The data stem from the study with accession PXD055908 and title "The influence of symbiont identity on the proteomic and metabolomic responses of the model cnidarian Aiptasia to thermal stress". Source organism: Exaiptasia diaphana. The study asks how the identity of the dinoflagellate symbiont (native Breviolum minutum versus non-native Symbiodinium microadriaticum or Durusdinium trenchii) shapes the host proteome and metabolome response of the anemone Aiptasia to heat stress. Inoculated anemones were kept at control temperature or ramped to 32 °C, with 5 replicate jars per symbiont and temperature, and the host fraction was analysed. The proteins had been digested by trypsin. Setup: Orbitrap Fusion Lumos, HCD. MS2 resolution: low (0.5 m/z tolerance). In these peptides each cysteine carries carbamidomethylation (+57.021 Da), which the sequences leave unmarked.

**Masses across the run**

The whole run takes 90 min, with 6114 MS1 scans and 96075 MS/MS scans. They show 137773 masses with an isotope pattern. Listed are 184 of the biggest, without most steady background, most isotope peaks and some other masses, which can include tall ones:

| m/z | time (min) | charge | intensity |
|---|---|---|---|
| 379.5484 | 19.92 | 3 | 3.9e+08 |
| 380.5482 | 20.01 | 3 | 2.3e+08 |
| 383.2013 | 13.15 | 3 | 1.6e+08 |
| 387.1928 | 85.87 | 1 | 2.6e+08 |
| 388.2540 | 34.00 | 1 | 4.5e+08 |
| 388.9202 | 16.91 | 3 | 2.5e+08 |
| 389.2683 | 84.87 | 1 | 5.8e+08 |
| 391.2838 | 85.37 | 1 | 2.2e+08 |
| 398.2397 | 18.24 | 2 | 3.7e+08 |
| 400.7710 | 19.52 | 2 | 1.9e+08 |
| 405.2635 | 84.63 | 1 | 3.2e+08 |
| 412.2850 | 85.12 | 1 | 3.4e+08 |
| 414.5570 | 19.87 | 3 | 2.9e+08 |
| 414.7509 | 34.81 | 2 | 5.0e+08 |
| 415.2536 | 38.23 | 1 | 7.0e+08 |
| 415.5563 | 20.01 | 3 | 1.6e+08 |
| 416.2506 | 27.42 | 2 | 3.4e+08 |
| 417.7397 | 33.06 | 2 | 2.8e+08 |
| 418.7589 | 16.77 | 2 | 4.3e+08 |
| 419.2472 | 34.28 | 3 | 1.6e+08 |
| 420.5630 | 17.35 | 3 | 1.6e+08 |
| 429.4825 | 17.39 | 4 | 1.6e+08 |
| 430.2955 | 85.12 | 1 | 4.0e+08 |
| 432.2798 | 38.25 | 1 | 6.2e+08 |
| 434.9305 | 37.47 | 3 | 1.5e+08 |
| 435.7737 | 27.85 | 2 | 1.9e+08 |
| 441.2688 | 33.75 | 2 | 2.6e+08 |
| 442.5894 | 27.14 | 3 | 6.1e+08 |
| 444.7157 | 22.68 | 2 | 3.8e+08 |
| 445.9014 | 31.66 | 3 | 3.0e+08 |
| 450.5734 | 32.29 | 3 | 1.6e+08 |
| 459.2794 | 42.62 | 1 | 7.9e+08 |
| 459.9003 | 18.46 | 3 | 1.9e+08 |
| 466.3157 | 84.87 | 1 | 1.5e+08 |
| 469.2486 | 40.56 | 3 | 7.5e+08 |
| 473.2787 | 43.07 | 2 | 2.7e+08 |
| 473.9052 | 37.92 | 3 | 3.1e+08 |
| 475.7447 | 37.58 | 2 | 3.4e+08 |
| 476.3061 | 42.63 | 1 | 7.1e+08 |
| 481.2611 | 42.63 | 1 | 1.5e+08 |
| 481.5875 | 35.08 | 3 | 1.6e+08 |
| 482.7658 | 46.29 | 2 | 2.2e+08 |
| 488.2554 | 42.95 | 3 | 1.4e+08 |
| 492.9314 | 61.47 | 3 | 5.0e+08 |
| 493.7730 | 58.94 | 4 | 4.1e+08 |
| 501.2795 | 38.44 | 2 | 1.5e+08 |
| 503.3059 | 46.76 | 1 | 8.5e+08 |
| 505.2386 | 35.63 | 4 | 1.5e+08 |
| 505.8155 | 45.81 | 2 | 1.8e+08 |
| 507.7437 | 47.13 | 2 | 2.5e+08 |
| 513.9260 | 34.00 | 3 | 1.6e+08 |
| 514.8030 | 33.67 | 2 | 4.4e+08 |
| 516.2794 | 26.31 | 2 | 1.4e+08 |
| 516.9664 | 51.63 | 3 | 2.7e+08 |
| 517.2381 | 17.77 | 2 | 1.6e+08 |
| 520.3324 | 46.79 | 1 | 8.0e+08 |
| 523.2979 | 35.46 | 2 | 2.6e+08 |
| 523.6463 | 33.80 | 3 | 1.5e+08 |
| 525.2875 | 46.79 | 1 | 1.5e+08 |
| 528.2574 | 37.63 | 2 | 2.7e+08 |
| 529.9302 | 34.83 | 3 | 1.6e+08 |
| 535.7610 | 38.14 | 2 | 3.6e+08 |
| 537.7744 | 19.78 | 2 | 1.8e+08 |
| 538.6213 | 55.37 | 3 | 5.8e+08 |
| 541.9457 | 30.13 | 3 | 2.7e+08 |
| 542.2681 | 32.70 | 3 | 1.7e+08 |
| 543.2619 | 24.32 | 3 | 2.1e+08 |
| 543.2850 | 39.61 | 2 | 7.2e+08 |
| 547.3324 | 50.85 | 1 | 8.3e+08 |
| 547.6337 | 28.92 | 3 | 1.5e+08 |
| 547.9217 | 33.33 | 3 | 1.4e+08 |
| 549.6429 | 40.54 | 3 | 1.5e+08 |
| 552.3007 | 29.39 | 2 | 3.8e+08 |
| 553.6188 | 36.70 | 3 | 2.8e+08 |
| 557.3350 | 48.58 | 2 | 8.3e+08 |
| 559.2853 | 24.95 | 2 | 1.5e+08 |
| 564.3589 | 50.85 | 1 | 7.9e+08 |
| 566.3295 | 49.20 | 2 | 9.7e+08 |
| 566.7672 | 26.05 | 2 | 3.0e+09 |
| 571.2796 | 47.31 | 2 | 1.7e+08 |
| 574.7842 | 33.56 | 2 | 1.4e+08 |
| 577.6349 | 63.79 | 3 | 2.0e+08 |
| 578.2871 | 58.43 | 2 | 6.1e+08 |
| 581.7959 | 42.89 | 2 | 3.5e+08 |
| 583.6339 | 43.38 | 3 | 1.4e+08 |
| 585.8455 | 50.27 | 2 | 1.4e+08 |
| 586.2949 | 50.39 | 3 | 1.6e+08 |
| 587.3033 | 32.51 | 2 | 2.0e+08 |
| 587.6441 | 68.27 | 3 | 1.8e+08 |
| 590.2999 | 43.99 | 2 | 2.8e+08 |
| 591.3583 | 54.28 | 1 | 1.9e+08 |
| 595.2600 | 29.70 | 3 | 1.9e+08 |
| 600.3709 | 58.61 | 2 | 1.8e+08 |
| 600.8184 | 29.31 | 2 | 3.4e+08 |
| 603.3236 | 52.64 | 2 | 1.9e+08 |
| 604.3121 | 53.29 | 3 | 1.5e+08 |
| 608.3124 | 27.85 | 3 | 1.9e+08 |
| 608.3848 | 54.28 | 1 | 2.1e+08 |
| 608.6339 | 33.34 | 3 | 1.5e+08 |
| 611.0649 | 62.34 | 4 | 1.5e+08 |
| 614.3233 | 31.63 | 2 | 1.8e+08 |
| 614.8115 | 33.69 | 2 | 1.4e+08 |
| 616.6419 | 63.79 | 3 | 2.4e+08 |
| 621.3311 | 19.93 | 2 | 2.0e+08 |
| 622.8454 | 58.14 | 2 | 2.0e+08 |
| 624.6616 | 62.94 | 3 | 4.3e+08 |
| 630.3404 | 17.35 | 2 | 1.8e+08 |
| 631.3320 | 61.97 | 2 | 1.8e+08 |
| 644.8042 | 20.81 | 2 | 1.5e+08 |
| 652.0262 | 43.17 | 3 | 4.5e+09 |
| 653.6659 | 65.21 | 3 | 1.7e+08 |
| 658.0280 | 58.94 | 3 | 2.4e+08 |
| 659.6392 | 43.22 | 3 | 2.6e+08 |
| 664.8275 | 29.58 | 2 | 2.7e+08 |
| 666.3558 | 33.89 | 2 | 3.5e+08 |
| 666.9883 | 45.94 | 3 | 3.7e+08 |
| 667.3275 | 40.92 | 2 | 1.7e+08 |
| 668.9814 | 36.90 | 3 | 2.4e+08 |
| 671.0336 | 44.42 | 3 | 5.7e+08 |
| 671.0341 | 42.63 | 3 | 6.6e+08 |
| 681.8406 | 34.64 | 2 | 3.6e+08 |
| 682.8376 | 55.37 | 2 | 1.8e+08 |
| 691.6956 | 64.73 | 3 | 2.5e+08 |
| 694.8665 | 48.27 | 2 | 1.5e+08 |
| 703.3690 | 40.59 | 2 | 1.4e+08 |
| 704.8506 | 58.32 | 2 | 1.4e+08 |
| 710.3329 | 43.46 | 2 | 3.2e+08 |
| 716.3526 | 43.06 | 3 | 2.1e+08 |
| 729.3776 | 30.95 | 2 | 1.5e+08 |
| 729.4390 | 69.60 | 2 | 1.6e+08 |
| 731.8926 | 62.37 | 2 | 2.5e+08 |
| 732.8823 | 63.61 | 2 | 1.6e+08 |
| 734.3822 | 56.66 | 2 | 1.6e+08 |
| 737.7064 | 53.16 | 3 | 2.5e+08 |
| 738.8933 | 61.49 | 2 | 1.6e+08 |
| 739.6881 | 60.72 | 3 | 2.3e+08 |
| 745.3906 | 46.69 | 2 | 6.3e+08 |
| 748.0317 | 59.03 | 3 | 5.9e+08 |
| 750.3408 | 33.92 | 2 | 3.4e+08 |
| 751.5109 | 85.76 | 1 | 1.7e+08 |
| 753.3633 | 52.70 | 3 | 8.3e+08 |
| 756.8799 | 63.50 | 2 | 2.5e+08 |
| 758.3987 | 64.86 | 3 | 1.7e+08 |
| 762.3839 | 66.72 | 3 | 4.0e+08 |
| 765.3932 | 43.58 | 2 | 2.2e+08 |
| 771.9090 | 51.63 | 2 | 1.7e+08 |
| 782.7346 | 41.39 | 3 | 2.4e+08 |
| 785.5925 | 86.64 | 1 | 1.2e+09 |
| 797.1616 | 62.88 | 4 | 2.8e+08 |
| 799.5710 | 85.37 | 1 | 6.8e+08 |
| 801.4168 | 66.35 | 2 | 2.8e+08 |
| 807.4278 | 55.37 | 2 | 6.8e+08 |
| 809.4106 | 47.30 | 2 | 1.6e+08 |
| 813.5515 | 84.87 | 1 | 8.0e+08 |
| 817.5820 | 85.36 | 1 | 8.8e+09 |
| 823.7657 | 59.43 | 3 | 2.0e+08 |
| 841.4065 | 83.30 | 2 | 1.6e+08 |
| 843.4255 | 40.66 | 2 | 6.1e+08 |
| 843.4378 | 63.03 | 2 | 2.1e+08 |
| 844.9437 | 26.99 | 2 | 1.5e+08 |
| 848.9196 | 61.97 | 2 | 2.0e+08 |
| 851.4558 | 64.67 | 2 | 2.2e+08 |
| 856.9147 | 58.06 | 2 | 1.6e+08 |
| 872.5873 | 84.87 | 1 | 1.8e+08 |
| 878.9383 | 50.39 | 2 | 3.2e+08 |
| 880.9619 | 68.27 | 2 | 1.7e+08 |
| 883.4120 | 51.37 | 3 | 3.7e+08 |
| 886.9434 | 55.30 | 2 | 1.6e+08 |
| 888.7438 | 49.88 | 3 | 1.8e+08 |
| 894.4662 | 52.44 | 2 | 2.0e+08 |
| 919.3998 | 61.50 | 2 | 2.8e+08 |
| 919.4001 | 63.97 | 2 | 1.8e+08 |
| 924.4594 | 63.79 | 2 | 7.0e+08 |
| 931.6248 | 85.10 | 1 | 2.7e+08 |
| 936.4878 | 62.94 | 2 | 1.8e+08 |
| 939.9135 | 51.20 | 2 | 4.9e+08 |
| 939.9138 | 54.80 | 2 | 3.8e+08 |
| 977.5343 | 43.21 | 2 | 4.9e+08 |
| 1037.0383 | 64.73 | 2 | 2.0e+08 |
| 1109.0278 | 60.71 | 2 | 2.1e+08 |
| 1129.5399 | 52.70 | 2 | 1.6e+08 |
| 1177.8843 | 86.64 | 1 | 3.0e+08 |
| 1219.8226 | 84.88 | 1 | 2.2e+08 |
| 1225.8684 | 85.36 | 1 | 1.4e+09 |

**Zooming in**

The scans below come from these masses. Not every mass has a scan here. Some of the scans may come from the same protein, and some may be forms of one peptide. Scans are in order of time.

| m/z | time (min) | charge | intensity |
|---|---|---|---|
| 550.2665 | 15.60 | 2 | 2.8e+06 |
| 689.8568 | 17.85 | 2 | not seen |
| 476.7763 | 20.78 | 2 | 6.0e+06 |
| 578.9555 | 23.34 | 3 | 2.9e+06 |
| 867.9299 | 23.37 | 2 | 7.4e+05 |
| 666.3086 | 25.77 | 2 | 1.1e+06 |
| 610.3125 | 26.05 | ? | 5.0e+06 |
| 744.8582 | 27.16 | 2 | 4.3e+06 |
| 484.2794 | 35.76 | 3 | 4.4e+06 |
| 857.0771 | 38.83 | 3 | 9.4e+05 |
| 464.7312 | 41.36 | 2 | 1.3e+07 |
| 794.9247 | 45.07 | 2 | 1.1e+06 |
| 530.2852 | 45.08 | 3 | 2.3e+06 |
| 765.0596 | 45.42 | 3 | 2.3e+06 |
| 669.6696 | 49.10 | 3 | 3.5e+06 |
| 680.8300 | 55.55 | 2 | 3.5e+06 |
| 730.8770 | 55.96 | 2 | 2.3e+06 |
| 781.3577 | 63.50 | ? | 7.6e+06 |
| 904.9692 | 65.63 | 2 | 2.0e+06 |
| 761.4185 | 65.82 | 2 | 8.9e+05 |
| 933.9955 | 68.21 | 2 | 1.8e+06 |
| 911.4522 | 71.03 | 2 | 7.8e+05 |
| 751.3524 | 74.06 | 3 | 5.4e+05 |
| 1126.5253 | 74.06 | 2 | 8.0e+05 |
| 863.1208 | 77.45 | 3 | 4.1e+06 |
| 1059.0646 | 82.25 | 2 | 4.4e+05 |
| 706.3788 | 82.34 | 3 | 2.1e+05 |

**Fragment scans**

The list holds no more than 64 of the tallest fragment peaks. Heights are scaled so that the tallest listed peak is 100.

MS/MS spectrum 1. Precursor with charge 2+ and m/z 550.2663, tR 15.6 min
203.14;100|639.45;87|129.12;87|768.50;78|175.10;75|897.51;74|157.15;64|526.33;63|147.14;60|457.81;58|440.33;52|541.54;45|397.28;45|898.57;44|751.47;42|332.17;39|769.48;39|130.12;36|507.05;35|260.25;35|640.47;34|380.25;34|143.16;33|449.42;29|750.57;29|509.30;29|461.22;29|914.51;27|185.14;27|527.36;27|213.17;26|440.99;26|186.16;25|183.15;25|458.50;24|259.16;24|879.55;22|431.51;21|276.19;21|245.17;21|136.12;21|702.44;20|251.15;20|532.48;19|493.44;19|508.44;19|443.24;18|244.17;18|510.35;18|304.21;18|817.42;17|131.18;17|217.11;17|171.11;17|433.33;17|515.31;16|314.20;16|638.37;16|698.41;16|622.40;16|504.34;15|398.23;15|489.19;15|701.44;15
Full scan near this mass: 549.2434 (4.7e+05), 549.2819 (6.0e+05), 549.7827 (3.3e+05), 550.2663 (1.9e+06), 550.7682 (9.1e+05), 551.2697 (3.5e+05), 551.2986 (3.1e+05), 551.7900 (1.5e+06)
Ions assigned: 147.14 y1, 260.25 y2, 397.28 y3, 526.33 y4, 639.45 y5, 768.50 y6, 897.51 y7, 449.42 y7²⁺, 507.05 y8²⁺, 203.14 b2, 332.17 b3, 461.22 b4, 129.12 y1-H2O, 509.30 y4-NH3, 622.40 y5-NH3, 879.55 y7-H2O, 185.14 b2-H2O, 314.20 b3-H2O, 443.24 b4-H2O, 175.10 a2, 304.21 a3, 541.54 p-H2O²⁺, 398.23 y3 iso1, 527.36 y4 iso1, 640.47 y5 iso1, 769.48 y6 iso1, 898.57 y7 iso1
Plausible peptides:
1. SDEEIEHIK	99%

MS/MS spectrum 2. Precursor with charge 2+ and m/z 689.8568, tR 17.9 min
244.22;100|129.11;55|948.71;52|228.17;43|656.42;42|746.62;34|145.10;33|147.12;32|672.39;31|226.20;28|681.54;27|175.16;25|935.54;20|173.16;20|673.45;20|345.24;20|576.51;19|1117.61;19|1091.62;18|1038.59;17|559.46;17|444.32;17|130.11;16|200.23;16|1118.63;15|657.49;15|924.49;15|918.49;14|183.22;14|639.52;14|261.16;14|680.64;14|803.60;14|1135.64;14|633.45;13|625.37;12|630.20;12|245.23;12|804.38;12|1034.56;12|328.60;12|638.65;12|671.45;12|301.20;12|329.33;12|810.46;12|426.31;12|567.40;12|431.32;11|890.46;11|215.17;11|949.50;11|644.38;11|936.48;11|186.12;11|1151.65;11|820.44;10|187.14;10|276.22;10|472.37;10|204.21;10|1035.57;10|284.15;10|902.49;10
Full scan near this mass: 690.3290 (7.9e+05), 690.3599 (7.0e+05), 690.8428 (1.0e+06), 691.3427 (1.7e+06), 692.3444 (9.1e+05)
Ions assigned: 147.12 y1, 244.22 y2, 345.24 y3, 444.32 y4, 810.46 y7, 924.49 y8, 1038.59 y9, 1151.65 y10, 576.51 y10²⁺, 633.45 y11²⁺, 228.17 b2, 820.44 b7, 935.54 b8, 1034.56 b9, 1135.64 b10, 129.11 y1-H2O, 226.20 y2-H2O, 426.31 y4-H2O, 918.49 b8-NH3, 1117.61 b10-H2O, 200.23 a2, 936.48 b8 iso1, 1035.57 b9 iso1, 1118.63 b10-H2O iso1
Plausible peptides:
1. LNLNNHNDVTPK	99%

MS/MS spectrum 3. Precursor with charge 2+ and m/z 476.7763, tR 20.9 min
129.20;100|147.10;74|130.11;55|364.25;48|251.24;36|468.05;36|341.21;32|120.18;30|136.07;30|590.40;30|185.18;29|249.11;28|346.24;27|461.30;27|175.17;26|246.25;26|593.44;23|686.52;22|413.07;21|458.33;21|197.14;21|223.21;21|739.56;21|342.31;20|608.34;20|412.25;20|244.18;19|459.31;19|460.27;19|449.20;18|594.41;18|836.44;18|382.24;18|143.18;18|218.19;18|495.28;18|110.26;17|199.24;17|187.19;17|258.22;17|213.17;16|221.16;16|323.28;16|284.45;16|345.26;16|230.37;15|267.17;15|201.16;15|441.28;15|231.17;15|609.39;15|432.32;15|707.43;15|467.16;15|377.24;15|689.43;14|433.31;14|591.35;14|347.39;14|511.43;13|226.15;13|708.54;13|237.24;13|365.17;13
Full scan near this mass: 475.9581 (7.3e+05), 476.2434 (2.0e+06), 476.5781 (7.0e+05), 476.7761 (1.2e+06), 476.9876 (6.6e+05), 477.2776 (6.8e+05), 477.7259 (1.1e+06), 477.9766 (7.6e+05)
Ions assigned: 147.10 y1, 246.25 y2, 345.26 y3, 458.33 y4, 686.52 y6, 412.25 y7²⁺, 267.17 b2, 382.24 b3, 495.28 b4, 608.34 b5, 707.43 b6, 129.20 y1-H2O, 249.11 b2-H2O, 364.25 b3-H2O, 590.40 b5-H2O, 689.43 b6-H2O, 468.05 p-H2O²⁺, 365.17 b3-H2O iso1, 591.35 b5-H2O iso1
Plausible peptides:
1. EHDILVVK	99%

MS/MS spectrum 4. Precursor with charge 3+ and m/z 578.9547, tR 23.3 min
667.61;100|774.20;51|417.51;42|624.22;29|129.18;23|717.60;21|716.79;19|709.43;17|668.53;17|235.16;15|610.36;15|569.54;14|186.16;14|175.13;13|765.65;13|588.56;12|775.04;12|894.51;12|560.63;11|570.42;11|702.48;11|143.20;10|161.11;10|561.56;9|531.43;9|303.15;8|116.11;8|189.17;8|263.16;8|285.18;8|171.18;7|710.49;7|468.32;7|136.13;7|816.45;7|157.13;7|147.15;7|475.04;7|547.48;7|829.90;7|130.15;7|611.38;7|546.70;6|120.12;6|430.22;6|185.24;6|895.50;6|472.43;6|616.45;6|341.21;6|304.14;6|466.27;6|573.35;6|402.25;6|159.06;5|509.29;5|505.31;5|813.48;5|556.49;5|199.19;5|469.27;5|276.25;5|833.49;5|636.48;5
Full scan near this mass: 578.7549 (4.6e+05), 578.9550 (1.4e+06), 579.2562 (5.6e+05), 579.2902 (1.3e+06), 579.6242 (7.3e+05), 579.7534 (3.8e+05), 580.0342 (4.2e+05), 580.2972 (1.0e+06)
Ions assigned: 175.13 y1, 833.49 y7, 417.51 y7²⁺, 531.43 y9²⁺, 588.56 y10²⁺, 624.22 y11²⁺, 667.61 y12²⁺, 716.79 y13²⁺, 774.20 y14²⁺, 189.17 b2, 303.15 b3, 402.25 b4, 468.32 y4-NH3, 285.18 b3-H2O, 161.11 a2, 136.13 immonium Y
Plausible peptides:
1. STNVSANIDYGQPGRR	99%

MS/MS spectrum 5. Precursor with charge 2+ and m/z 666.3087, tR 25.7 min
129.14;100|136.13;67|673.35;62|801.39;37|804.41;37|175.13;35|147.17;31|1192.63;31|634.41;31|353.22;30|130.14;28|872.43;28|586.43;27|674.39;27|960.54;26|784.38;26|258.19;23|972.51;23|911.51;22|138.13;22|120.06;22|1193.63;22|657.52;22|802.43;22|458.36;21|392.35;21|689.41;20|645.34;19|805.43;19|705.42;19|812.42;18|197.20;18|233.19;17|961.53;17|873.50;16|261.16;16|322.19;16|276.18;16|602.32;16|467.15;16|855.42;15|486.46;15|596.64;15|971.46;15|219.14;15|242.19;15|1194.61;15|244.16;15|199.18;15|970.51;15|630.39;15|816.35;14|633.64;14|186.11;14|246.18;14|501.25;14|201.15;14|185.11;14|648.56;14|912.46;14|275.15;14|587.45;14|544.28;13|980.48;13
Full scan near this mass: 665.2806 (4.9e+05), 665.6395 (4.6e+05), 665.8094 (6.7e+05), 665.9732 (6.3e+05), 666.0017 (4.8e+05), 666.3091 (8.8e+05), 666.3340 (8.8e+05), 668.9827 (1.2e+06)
Ions assigned: 147.17 y1, 246.18 y2, 804.41 y6, 971.46 b7, 129.14 y1-H2O, 805.43 y6 iso1
Plausible peptides:
1. HM[Oxidation]ELWEENVK selected as M+1	45%
2. none of these	55%

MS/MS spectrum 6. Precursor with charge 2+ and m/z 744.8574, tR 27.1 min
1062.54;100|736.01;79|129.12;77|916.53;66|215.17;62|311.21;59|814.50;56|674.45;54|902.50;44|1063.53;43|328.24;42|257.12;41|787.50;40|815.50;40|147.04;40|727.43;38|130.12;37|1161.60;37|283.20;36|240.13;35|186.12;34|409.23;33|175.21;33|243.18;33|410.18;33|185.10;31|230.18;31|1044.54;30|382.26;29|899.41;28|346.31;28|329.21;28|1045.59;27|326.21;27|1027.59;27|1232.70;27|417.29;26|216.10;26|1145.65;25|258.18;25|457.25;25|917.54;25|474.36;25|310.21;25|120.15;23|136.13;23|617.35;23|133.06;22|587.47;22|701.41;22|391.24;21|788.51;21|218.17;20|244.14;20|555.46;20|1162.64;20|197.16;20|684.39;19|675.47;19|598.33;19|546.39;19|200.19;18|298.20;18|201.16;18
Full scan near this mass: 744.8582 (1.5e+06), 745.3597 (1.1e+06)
Ions assigned: 147.04 y1, 417.29 y4, 546.39 y5, 617.35 y6, 674.45 y7, 787.50 y8, 902.50 y9, 1062.54 y10, 1161.60 y11, 1232.70 y12, 186.12 b2, 257.12 b3, 328.24 b4, 129.12 y1-H2O, 240.13 b3-NH3, 310.21 b4-H2O, 311.21 b4-NH3, 409.23 b5-H2O, 684.39 b7-H2O, 736.01 p-H2O²⁺, 675.47 y7 iso1, 788.51 y8 iso1, 1063.53 y10 iso1, 1162.64 y11 iso1
Plausible peptides:
1. QGAAVCDLGAENGVK	99%

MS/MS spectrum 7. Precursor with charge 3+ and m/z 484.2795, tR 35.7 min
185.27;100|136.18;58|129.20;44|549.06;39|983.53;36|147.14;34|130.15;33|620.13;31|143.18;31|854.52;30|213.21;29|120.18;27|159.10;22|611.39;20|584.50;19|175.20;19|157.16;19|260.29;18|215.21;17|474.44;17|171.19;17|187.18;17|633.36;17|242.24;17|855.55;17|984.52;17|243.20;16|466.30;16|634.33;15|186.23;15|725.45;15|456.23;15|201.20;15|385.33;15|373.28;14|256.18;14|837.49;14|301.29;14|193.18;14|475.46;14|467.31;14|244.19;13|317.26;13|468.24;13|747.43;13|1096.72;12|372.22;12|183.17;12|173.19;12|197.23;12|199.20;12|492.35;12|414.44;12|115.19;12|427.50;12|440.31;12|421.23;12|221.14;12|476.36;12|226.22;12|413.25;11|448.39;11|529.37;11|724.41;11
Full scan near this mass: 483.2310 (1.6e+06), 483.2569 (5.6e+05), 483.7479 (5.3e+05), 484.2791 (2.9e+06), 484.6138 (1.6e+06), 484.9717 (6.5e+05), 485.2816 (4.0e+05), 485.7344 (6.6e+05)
Ions assigned: 147.14 y1, 260.29 y2, 373.28 y3, 187.18 y3²⁺, 474.44 y4, 611.39 y5, 725.45 y6, 854.52 y7, 983.53 y8, 492.35 y8²⁺, 1096.72 y9, 549.06 y9²⁺, 584.50 y10²⁺, 620.13 y11²⁺, 213.21 b2, 129.20 y1-H2O, 242.24 y2-H2O, 837.49 y7-NH3, 185.27 a2, 256.18 a3, 855.55 y7 iso1, 984.52 y8 iso1
Plausible peptides:
1. IVAALEENHTLLK	99%

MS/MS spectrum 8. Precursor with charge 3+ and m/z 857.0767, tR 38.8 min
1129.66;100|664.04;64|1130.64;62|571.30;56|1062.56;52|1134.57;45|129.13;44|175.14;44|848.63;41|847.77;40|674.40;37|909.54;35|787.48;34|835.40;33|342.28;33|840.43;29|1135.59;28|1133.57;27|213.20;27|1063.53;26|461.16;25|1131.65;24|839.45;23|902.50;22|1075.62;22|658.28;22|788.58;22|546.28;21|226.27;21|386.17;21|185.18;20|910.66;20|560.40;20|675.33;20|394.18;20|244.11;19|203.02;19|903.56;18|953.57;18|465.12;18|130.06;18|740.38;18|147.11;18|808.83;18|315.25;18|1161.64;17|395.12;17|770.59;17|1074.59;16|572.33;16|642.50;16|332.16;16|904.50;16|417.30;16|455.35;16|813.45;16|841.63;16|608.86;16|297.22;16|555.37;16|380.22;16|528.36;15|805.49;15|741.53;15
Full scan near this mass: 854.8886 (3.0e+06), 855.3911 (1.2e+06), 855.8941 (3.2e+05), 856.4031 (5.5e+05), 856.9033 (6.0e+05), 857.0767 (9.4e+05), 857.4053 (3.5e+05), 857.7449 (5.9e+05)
Against scan 6, this peptide measures about 1080.51 Da heavier. The peaks in common include that scan's y1, y4, y7, y8, y9, y10 and y11.
Ions assigned: 147.11 y1, 417.30 y4, 674.40 y7, 787.48 y8, 902.50 y9, 1062.56 y10, 1161.64 y11, 203.02 b2, 332.16 b3, 461.16 b4, 840.43 b7, 953.57 b8, 129.13 y1-H2O, 528.36 y5-H2O, 185.18 b2-H2O, 175.14 a2, 546.28 y5 or a5, 808.83 y16²⁺ or b23³⁺, 675.33 y7 iso1, 788.58 y8 iso1
Plausible peptides:
1. SDEEIEHIKQGAAVCDLGAENGVK	99%

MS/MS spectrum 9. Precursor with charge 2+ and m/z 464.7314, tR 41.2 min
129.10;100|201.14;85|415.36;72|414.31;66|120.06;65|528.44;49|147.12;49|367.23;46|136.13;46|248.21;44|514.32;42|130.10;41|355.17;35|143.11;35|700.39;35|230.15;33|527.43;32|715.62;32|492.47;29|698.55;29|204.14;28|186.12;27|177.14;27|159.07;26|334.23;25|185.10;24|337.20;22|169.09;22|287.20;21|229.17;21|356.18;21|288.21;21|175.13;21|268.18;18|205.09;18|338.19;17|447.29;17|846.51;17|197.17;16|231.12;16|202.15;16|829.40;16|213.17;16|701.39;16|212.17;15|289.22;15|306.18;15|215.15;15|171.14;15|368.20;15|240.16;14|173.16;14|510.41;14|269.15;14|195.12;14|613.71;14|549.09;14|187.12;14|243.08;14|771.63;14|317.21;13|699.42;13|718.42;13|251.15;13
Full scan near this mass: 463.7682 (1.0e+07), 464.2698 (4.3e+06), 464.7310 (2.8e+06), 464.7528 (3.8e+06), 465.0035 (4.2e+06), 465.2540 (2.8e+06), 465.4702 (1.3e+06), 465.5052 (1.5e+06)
Ions assigned: 147.12 y1, 204.14 y2, 367.23 y3, 514.32 y4, 700.39 y5, 829.40 y6, 229.17 b2, 129.10 y1-H2O, 186.12 y2-H2O, 201.14 a2, 415.36 y6²⁺ or b3, 120.06 immonium F, 136.13 immonium Y, 159.07 immonium W, 368.20 y3 iso1, 701.39 y5 iso1
Plausible peptides:
1. VEWFYGK	99%

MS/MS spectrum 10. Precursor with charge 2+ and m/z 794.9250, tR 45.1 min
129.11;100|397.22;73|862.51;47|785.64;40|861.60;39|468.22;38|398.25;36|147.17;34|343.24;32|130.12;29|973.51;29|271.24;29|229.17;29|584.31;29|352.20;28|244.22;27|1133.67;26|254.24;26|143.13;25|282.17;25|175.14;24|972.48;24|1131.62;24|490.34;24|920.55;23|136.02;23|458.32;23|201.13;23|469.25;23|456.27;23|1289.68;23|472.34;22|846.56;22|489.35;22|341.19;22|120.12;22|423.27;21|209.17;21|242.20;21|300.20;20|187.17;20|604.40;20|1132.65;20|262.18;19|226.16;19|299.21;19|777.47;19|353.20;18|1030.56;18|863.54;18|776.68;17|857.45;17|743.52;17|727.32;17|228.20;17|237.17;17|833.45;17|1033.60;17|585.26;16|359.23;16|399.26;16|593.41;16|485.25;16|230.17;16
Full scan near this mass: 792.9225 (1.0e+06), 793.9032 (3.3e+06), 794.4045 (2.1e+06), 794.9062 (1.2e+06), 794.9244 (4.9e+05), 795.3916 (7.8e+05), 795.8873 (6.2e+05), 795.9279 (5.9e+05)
Ions assigned: 147.17 y1, 262.18 y2, 490.34 y4, 846.56 y7, 1030.56 y9, 1131.62 y10, 458.32 b4, 743.52 b7, 857.45 b8, 129.11 y1-H2O, 244.22 y2-H2O, 472.34 y4-H2O, 785.64 p-H2O²⁺, 1132.65 y10 iso1
Plausible peptides:
1. KTDLTAINELDLDK	99%

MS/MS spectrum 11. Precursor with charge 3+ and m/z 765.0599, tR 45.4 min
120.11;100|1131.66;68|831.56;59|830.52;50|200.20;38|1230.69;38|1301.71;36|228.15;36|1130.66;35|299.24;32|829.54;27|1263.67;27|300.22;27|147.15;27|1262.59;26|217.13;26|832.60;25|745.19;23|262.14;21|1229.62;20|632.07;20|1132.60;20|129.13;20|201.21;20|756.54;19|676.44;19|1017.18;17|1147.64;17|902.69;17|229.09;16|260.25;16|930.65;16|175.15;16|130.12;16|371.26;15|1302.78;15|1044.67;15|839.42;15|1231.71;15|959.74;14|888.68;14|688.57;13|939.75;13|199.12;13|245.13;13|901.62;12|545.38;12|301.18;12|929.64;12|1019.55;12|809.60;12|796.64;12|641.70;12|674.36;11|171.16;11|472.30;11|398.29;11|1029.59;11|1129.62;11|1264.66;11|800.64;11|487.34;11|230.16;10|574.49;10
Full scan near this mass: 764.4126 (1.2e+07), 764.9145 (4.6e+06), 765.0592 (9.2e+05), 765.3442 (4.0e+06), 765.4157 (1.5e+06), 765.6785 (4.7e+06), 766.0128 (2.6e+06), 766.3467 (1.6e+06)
Ions assigned: 147.15 y1, 472.30 y4, 1029.59 y9, 1263.67 y11, 796.64 y14²⁺, 831.56 y15²⁺, 888.68 y16²⁺, 217.13 b2, 129.13 y1-H2O, 199.12 b2-H2O, 674.36 a7, 902.69 b9 or b17-H2O²⁺, 120.11 immonium F
Plausible peptides:
1. ESTVTLATVQSFGTENRPVEK	99%

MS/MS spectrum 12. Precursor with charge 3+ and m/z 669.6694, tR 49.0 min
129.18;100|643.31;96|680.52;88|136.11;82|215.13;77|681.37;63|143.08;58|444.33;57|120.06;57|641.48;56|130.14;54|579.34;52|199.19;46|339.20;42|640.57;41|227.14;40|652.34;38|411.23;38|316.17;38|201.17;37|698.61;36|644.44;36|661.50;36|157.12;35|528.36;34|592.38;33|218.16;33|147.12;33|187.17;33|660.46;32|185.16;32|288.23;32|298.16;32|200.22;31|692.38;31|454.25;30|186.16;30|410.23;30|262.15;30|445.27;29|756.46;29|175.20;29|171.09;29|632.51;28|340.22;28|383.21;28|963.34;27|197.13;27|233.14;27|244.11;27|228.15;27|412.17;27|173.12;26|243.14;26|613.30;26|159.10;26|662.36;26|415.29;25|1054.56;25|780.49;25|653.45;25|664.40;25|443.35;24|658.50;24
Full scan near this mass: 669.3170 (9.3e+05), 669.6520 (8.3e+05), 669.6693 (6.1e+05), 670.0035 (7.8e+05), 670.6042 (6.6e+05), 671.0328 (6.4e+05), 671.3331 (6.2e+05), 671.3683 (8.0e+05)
Ions assigned: 175.20 y1, 643.31 y5, 756.46 y6, 1054.56 y9, 592.38 y10²⁺, 698.61 y12²⁺, 243.14 b2, 157.12 y1-H2O, 410.23 b4-H2O, 215.13 a2, 644.44 y5 iso1
Plausible peptides:
1. ELNAAIDPENALLPSHM[Oxidation]R	90%

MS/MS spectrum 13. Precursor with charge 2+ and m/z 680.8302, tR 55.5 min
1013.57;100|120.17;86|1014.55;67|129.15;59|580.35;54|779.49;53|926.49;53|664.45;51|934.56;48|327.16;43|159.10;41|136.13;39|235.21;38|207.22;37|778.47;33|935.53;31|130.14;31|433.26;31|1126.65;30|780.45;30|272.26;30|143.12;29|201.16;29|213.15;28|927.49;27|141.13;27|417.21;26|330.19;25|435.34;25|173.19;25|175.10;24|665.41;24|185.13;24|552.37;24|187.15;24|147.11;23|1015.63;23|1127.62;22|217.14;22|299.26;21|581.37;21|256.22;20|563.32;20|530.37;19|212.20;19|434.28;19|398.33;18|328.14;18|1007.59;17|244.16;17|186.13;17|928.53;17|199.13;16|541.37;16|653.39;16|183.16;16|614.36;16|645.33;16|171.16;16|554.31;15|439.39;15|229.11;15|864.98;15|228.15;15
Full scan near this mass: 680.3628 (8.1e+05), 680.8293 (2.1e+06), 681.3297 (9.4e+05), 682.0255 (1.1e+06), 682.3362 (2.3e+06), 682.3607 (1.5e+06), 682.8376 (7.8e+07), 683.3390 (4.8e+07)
Ions assigned: 175.10 y1, 272.26 y2, 563.32 y4, 664.45 y5, 779.49 y6, 926.49 y7, 1013.57 y8, 1126.65 y9, 235.21 b2, 217.14 b2-H2O, 330.19 b3-H2O, 417.21 b4-H2O, 207.22 a2, 435.34 y3 or b4, 136.13 immonium Y, 665.41 y5 iso1, 780.45 y6 iso1, 927.49 y7 iso1, 1014.55 y8 iso1, 1127.62 y9 iso1
Plausible peptides:
1. FSLSFDTQYPR	99%

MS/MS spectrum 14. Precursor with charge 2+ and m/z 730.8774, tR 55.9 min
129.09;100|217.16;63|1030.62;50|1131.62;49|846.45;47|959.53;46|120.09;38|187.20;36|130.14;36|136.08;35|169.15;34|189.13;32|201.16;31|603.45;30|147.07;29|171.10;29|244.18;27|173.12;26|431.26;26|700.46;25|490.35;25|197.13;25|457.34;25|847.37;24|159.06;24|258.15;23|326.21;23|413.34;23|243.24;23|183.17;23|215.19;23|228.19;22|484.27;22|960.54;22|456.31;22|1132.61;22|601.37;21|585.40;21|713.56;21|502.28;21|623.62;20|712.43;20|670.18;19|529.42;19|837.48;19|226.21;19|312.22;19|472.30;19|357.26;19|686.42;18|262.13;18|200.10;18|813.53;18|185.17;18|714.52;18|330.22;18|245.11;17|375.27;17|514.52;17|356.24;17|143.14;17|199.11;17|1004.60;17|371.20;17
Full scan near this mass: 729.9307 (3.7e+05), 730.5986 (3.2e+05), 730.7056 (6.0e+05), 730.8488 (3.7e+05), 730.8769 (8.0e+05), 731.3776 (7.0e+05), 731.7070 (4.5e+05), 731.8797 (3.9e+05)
Compared with scan 10, this peptide measures about 128.10 Da lighter. Recurring here: that scan's y1, y2, y4, y7, y9 and y10. Shifted by that mass: scan 10's b4 to 330.22 (b3 here).
Ions assigned: 147.07 y1, 262.13 y2, 375.27 y3, 490.35 y4, 603.45 y5, 846.45 y7, 959.53 y8, 1030.62 y9, 1131.62 y10, 217.16 b2, 330.22 b3, 431.26 b4, 502.28 b5, 129.09 y1-H2O, 244.18 y2-H2O, 357.26 y3-H2O, 472.30 y4-H2O, 585.40 y5-H2O, 199.11 b2-H2O, 312.22 b3-H2O, 413.34 b4-H2O, 484.27 b5-H2O, 712.43 b7-NH3, 189.13 a2, 847.37 y7 iso1, 960.54 y8 iso1, 1132.61 y10 iso1
Plausible peptides:
1. TDLTAINELDLDK	99%

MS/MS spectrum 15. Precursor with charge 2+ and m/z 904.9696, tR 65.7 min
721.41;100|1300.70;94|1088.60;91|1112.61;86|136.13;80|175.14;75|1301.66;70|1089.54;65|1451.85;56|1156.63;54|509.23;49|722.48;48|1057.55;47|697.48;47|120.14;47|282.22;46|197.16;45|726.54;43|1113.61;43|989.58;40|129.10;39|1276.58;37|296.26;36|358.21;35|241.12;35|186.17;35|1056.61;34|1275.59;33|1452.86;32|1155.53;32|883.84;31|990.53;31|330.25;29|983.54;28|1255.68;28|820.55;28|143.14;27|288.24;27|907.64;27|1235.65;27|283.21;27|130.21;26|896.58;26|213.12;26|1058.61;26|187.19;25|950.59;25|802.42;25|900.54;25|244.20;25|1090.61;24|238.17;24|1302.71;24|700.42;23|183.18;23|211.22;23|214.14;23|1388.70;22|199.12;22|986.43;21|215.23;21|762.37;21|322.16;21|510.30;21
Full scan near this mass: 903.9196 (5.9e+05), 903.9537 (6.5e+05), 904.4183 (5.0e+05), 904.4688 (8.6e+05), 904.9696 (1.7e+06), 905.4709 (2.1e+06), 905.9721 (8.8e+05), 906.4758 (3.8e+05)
Ions assigned: 175.14 y1, 322.16 y2, 697.48 y5, 989.58 y7, 1088.60 y8, 1300.70 y10, 211.22 b2, 282.22 b3, 509.23 b5, 721.41 b7, 820.55 b8, 983.54 b9, 1112.61 b10, 1275.59 b11, 1388.70 b12, 802.42 b8-H2O, 183.18 a2, 120.14 immonium F, 136.13 immonium Y, 510.30 b5 iso1, 722.48 b7 iso1, 990.53 y7 iso1, 1089.54 y8 iso1, 1113.61 b10 iso1, 1301.66 y10 iso1
Plausible peptides:
1. [Gln->pyro-Glu]-QVAARPDVYEYIVFR	99%

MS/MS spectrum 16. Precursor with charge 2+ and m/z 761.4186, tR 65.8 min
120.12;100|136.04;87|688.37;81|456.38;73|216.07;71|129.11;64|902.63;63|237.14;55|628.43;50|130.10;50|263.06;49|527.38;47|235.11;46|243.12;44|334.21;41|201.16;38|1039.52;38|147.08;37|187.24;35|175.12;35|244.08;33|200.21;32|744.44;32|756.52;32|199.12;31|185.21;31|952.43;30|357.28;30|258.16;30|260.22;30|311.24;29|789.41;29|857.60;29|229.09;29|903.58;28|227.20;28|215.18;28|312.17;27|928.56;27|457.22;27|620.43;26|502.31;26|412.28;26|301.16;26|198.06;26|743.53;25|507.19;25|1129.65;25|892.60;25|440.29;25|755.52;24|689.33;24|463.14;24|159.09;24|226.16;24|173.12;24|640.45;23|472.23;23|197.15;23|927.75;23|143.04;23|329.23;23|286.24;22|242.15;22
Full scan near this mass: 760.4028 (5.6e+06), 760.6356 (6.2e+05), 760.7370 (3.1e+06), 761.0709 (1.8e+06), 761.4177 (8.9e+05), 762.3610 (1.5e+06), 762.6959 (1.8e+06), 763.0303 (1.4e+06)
Ions assigned: 147.08 y1, 260.22 y2, 456.38 y4, 527.38 y5, 640.45 y6, 755.52 y7, 902.63 y8, 1129.65 y10, 507.19 b4, 620.43 b5, 129.11 y1-H2O, 242.15 y2-H2O, 237.14 a2, 120.12 immonium F, 136.04 immonium Y, 457.22 y4 iso1, 903.58 y8 iso1
Plausible peptides:
1. TYQNIFDIAPVLK	99%

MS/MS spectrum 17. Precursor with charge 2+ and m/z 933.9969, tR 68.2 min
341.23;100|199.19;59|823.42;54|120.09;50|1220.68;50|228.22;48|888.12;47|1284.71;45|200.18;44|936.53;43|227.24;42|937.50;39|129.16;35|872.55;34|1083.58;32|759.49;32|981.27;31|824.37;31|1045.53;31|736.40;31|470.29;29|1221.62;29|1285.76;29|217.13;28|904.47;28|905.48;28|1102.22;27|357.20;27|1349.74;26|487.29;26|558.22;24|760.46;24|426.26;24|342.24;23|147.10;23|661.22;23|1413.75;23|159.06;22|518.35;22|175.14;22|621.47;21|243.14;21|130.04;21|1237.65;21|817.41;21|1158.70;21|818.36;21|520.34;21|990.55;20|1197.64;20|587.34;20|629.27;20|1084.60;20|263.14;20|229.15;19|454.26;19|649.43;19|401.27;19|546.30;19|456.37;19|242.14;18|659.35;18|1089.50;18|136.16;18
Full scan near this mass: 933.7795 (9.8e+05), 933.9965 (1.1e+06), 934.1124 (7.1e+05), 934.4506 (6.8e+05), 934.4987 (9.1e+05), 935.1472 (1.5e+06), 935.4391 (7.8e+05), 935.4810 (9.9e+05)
Ions assigned: 147.10 y1, 520.34 y4, 649.43 y5, 736.40 y6, 823.42 y7, 936.53 y8, 1083.58 y9, 1197.64 y10, 1284.71 y11, 1413.75 y12, 227.24 b2, 341.23 b3, 454.26 b4, 129.16 y1-H2O, 242.14 y2-H2O, 243.14 y2-NH3, 199.19 a2, 426.26 a4, 120.09 immonium F, 824.37 y7 iso1, 1084.60 y9 iso1, 1285.76 y11 iso1
Plausible peptides:
1. ILNLESNFLSSEM[Oxidation]LLK	99%

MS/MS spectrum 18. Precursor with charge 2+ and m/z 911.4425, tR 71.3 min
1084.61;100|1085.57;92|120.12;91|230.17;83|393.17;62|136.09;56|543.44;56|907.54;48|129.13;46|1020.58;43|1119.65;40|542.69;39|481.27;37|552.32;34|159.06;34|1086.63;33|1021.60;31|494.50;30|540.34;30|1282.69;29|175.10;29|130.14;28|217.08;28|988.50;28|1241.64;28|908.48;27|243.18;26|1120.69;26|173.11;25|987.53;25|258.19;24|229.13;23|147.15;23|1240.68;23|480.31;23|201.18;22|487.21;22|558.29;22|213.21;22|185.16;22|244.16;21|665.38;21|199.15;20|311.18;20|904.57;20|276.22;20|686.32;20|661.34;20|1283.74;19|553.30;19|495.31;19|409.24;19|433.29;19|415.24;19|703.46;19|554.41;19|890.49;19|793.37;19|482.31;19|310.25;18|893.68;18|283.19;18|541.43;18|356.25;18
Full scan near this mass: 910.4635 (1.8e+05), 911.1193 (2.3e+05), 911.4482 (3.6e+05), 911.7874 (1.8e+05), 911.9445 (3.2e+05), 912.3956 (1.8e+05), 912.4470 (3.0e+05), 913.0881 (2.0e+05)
Ions assigned: 147.15 y1, 310.25 y2, 481.27 y4, 552.32 y5, 665.38 y6, 793.37 y7, 907.54 y8, 1020.58 y9, 1119.65 y10, 1282.69 y11, 230.17 b2, 393.17 b3, 540.34 b4, 129.13 y1-H2O, 890.49 y8-NH3, 213.21 b2-NH3, 686.32 b5-NH3, 120.12 immonium F, 136.09 immonium Y, 908.48 y8 iso1, 1021.60 y9 iso1, 1120.69 y10 iso1, 1283.74 y11 iso1
Plausible peptides:
1. DNYFYVINQLAGNYK	99%

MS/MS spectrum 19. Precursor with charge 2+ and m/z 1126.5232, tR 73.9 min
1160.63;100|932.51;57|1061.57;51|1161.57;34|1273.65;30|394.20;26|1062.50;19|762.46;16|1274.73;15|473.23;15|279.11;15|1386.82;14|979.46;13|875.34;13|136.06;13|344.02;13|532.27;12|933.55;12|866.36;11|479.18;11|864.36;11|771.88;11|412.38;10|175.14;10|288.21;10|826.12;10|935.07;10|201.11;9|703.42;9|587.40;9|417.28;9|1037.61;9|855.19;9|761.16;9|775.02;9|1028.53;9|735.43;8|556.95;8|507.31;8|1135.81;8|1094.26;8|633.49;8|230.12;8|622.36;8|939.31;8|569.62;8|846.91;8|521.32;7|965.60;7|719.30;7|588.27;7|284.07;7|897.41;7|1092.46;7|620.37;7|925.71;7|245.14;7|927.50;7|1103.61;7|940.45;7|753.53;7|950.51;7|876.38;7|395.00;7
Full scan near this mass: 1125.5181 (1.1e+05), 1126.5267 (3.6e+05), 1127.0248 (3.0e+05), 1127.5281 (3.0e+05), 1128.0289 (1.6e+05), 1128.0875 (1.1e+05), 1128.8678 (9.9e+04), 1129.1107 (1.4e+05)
Ions assigned: 175.14 y1, 288.21 y2, 417.28 y3, 532.27 y4, 762.46 y6, 875.34 y7, 932.51 y8, 1061.57 y9, 1160.63 y10, 1273.65 y11, 1386.82 y12, 279.11 b2, 394.20 b3, 507.31 b4, 622.36 b5, 866.36 b7, 979.46 b8, 1092.46 b9, 479.18 a4, 395.00 b3 iso1, 876.38 y7 iso1, 933.55 y8 iso1, 1062.50 y9 iso1, 1161.57 y10 iso1, 1274.73 y11 iso1
Plausible peptides:
1. YDDIDEDLIVEGLTEDEIR	99%

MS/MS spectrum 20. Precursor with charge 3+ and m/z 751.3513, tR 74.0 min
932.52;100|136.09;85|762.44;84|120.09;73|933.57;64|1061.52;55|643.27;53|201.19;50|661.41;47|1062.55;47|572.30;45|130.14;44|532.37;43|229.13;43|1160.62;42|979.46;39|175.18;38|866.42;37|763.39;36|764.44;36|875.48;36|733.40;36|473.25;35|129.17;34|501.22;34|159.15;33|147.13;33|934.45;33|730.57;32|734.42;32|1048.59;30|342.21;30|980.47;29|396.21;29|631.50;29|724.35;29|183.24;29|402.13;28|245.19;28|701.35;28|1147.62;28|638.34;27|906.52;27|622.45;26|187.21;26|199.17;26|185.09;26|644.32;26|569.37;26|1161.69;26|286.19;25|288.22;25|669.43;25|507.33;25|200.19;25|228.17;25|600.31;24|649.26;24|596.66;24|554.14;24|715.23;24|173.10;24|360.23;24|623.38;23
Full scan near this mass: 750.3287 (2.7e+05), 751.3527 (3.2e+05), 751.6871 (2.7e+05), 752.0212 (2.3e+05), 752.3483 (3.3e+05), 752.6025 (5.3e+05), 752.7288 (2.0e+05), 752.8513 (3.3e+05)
Same neutral mass as scan 19, in a different charge state and at about the same time. The peaks in common include scan 19's y1, y2, y4, y6, y7, y8, y9 and y10.
Ions assigned: 175.18 y1, 288.22 y2, 532.37 y4, 661.41 y5, 762.44 y6, 875.48 y7, 932.52 y8, 1061.52 y9, 1160.62 y10, 507.33 b4, 622.45 b5, 866.42 b7, 979.46 b8, 596.66 b10²⁺, 136.09 immonium Y, 763.39 y6 iso1, 933.57 y8 iso1, 980.47 b8 iso1, 1062.55 y9 iso1, 1161.69 y10 iso1
Plausible peptides:
1. YDDIDEDLIVEGLTEDEIR	99%

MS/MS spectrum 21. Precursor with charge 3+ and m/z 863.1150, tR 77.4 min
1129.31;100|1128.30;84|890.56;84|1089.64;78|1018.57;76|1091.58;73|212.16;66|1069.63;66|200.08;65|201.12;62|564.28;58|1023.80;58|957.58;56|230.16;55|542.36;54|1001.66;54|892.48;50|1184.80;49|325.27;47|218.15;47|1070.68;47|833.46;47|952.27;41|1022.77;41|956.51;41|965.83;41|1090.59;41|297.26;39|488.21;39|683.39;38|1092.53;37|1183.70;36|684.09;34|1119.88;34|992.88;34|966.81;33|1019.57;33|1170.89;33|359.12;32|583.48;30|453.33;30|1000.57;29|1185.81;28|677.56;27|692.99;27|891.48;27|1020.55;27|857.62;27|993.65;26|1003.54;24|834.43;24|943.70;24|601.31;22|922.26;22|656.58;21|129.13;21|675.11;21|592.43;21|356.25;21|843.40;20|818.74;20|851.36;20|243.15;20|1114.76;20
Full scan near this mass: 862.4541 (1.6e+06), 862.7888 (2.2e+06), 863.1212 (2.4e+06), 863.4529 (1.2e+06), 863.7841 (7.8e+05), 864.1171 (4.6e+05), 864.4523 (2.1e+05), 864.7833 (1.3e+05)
Ions assigned: none
Plausible peptides: unidentified

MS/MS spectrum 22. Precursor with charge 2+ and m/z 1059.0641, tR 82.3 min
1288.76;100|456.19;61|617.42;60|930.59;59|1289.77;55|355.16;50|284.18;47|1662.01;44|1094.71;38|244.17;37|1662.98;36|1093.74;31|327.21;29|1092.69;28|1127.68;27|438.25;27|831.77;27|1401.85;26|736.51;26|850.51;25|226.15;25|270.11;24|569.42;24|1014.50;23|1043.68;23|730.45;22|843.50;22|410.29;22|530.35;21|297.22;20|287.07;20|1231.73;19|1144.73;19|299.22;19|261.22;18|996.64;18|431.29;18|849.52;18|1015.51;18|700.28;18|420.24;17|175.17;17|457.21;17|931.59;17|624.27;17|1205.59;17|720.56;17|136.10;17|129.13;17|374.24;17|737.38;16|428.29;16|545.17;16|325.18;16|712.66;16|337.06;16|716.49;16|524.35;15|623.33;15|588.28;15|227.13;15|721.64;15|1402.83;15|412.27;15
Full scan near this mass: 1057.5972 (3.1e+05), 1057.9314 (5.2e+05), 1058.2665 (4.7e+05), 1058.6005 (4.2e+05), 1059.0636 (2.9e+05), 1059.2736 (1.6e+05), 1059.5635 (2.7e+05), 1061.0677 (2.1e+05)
Ions assigned: 175.17 y1, 530.35 y5, 617.42 y6, 730.45 y7, 843.50 y8, 930.59 y9, 1043.68 y10, 1144.73 y11, 1231.73 y12, 1288.76 y13, 1401.85 y14, 1662.01 y16, 831.77 y16²⁺, 284.18 b3, 355.16 b4, 456.19 b5, 716.49 b7, 1127.68 y11-NH3, 438.25 b5-H2O, 428.29 a5, 327.21 a4 or y3-H2O, 136.10 immonium Y, 457.21 b5 iso1, 931.59 y9 iso1, 1289.77 y13 iso1, 1402.83 y14 iso1, 1662.98 y16 iso1
Plausible peptides:
1. [Acetyl]-SGPATPYIGSTISLISNAGIR	99%

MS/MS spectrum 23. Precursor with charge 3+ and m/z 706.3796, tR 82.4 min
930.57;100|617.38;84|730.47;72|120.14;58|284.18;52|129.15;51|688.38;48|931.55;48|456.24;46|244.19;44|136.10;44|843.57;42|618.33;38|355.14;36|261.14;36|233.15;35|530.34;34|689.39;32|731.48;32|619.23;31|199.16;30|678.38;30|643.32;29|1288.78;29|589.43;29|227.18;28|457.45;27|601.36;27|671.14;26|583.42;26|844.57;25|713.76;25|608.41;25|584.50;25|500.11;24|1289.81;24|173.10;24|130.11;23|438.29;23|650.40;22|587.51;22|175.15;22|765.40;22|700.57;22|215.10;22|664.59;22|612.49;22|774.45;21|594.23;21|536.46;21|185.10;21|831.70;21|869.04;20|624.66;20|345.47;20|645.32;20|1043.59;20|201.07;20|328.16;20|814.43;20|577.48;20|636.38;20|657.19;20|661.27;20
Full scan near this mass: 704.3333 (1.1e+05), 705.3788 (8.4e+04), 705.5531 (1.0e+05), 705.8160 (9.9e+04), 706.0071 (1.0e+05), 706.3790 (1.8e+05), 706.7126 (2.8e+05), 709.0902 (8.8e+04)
Same neutral mass as scan 22, in a different charge state and at about the same time. The peaks in common include scan 22's y5, y6, y7, y8, y9, y10, y13 and y16²⁺.
Ions assigned: 175.15 y1, 173.10 y3²⁺, 530.34 y5, 617.38 y6, 730.47 y7, 843.57 y8, 930.57 y9, 1043.59 y10, 1288.78 y13, 645.32 y13²⁺, 831.70 y16²⁺, 284.18 b3, 355.14 b4, 456.24 b5, 594.23 b12²⁺, 328.16 y3-NH3, 438.29 b5-H2O, 688.38 a7, 700.57 p-H2O³⁺, 136.10 immonium Y, 618.33 y6 iso1, 731.48 y7 iso1, 844.57 y8 iso1, 931.55 y9 iso1, 1289.81 y13 iso1
Plausible peptides:
1. [Acetyl]-SGPATPYIGSTISLISNAGIR	99%

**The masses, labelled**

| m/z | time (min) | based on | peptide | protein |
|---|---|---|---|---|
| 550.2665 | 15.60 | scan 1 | SDEEIEHIK | Creatinase (A0A913YJE0) |
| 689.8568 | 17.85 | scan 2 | LNLNNHNDVTPK | Tropomodulin (A0A913YRM0) |
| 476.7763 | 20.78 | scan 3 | EHDILVVK | Creatinase (A0A913YJE0) |
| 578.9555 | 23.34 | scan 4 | STNVSANIDYGQPGRR | Creatinase (A0A913YJE0) |
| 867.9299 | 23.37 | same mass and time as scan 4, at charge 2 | STNVSANIDYGQPGRR | Creatinase (A0A913YJE0) |
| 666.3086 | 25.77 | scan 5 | HM[Oxidation]ELWEENVK selected as M+1 (only a guess) | Creatinase (A0A913YJE0), if the peptide is right |
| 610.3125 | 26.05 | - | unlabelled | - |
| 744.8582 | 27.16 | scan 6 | QGAAVCDLGAENGVK | Creatinase (A0A913YJE0) |
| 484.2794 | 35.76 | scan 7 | IVAALEENHTLLK | Tropomodulin (A0A913YRM0) |
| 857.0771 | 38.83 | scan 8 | SDEEIEHIKQGAAVCDLGAENGVK | Creatinase (A0A913YJE0) |
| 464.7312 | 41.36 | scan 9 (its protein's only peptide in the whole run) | VEWFYGK | Uncharacterized protein (A0A913X300) (rests on one peptide) |
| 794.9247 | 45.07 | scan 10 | KTDLTAINELDLDK | Tropomodulin (A0A913YRM0) |
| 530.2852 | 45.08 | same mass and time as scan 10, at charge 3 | KTDLTAINELDLDK | Tropomodulin (A0A913YRM0) |
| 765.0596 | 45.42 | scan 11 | ESTVTLATVQSFGTENRPVEK | Uncharacterized protein (A0A913XW78) |
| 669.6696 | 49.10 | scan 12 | ELNAAIDPENALLPSHM[Oxidation]R | Tropomodulin (A0A913YRM0) |
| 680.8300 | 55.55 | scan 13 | FSLSFDTQYPR | Tropomodulin (A0A913YRM0) |
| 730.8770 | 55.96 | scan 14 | TDLTAINELDLDK | Tropomodulin (A0A913YRM0) |
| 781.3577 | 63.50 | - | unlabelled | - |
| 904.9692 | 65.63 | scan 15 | [Gln->pyro-Glu]-QVAARPDVYEYIVFR | Uncharacterized protein (A0A913XW78) |
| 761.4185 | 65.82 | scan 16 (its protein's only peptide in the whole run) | TYQNIFDIAPVLK | IMD domain-containing protein (A0A913XH13) (rests on one peptide) |
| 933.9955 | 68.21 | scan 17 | ILNLESNFLSSEM[Oxidation]LLK | Tropomodulin (A0A913YRM0) |
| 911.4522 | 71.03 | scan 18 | DNYFYVINQLAGNYK | Creatinase (A0A913YJE0) |
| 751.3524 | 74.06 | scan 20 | YDDIDEDLIVEGLTEDEIR | Tropomodulin (A0A913YRM0) |
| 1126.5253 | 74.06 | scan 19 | YDDIDEDLIVEGLTEDEIR | Tropomodulin (A0A913YRM0) |
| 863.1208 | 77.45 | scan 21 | unlabelled | - |
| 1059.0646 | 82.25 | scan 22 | [Acetyl]-SGPATPYIGSTISLISNAGIR | Uncharacterized protein (A0A913XW78) |
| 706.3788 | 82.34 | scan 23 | [Acetyl]-SGPATPYIGSTISLISNAGIR | Uncharacterized protein (A0A913XW78) |

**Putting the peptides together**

- Scans 1, 3, 4, 6, 8 and 18: 6 peptides of Creatinase (A0A913YJE0). These scans cover residues 103-118, 132-146, 187-210 and 403-410 of its 431 residues. Scan 5 may belong here too.
- Scans 2, 7, 10, 12, 13, 14, 17, 19 and 20: 8 peptides of Tropomodulin (A0A913YRM0). These scans cover residues 16-52, 180-193, 208-219, 264-279 and 310-333 of its 395 residues.
- Scans 11, 15, 22 and 23: 3 peptides of Uncharacterized protein (A0A913XW78). These scans cover residues 2-22 and 34-69 of its 449 residues.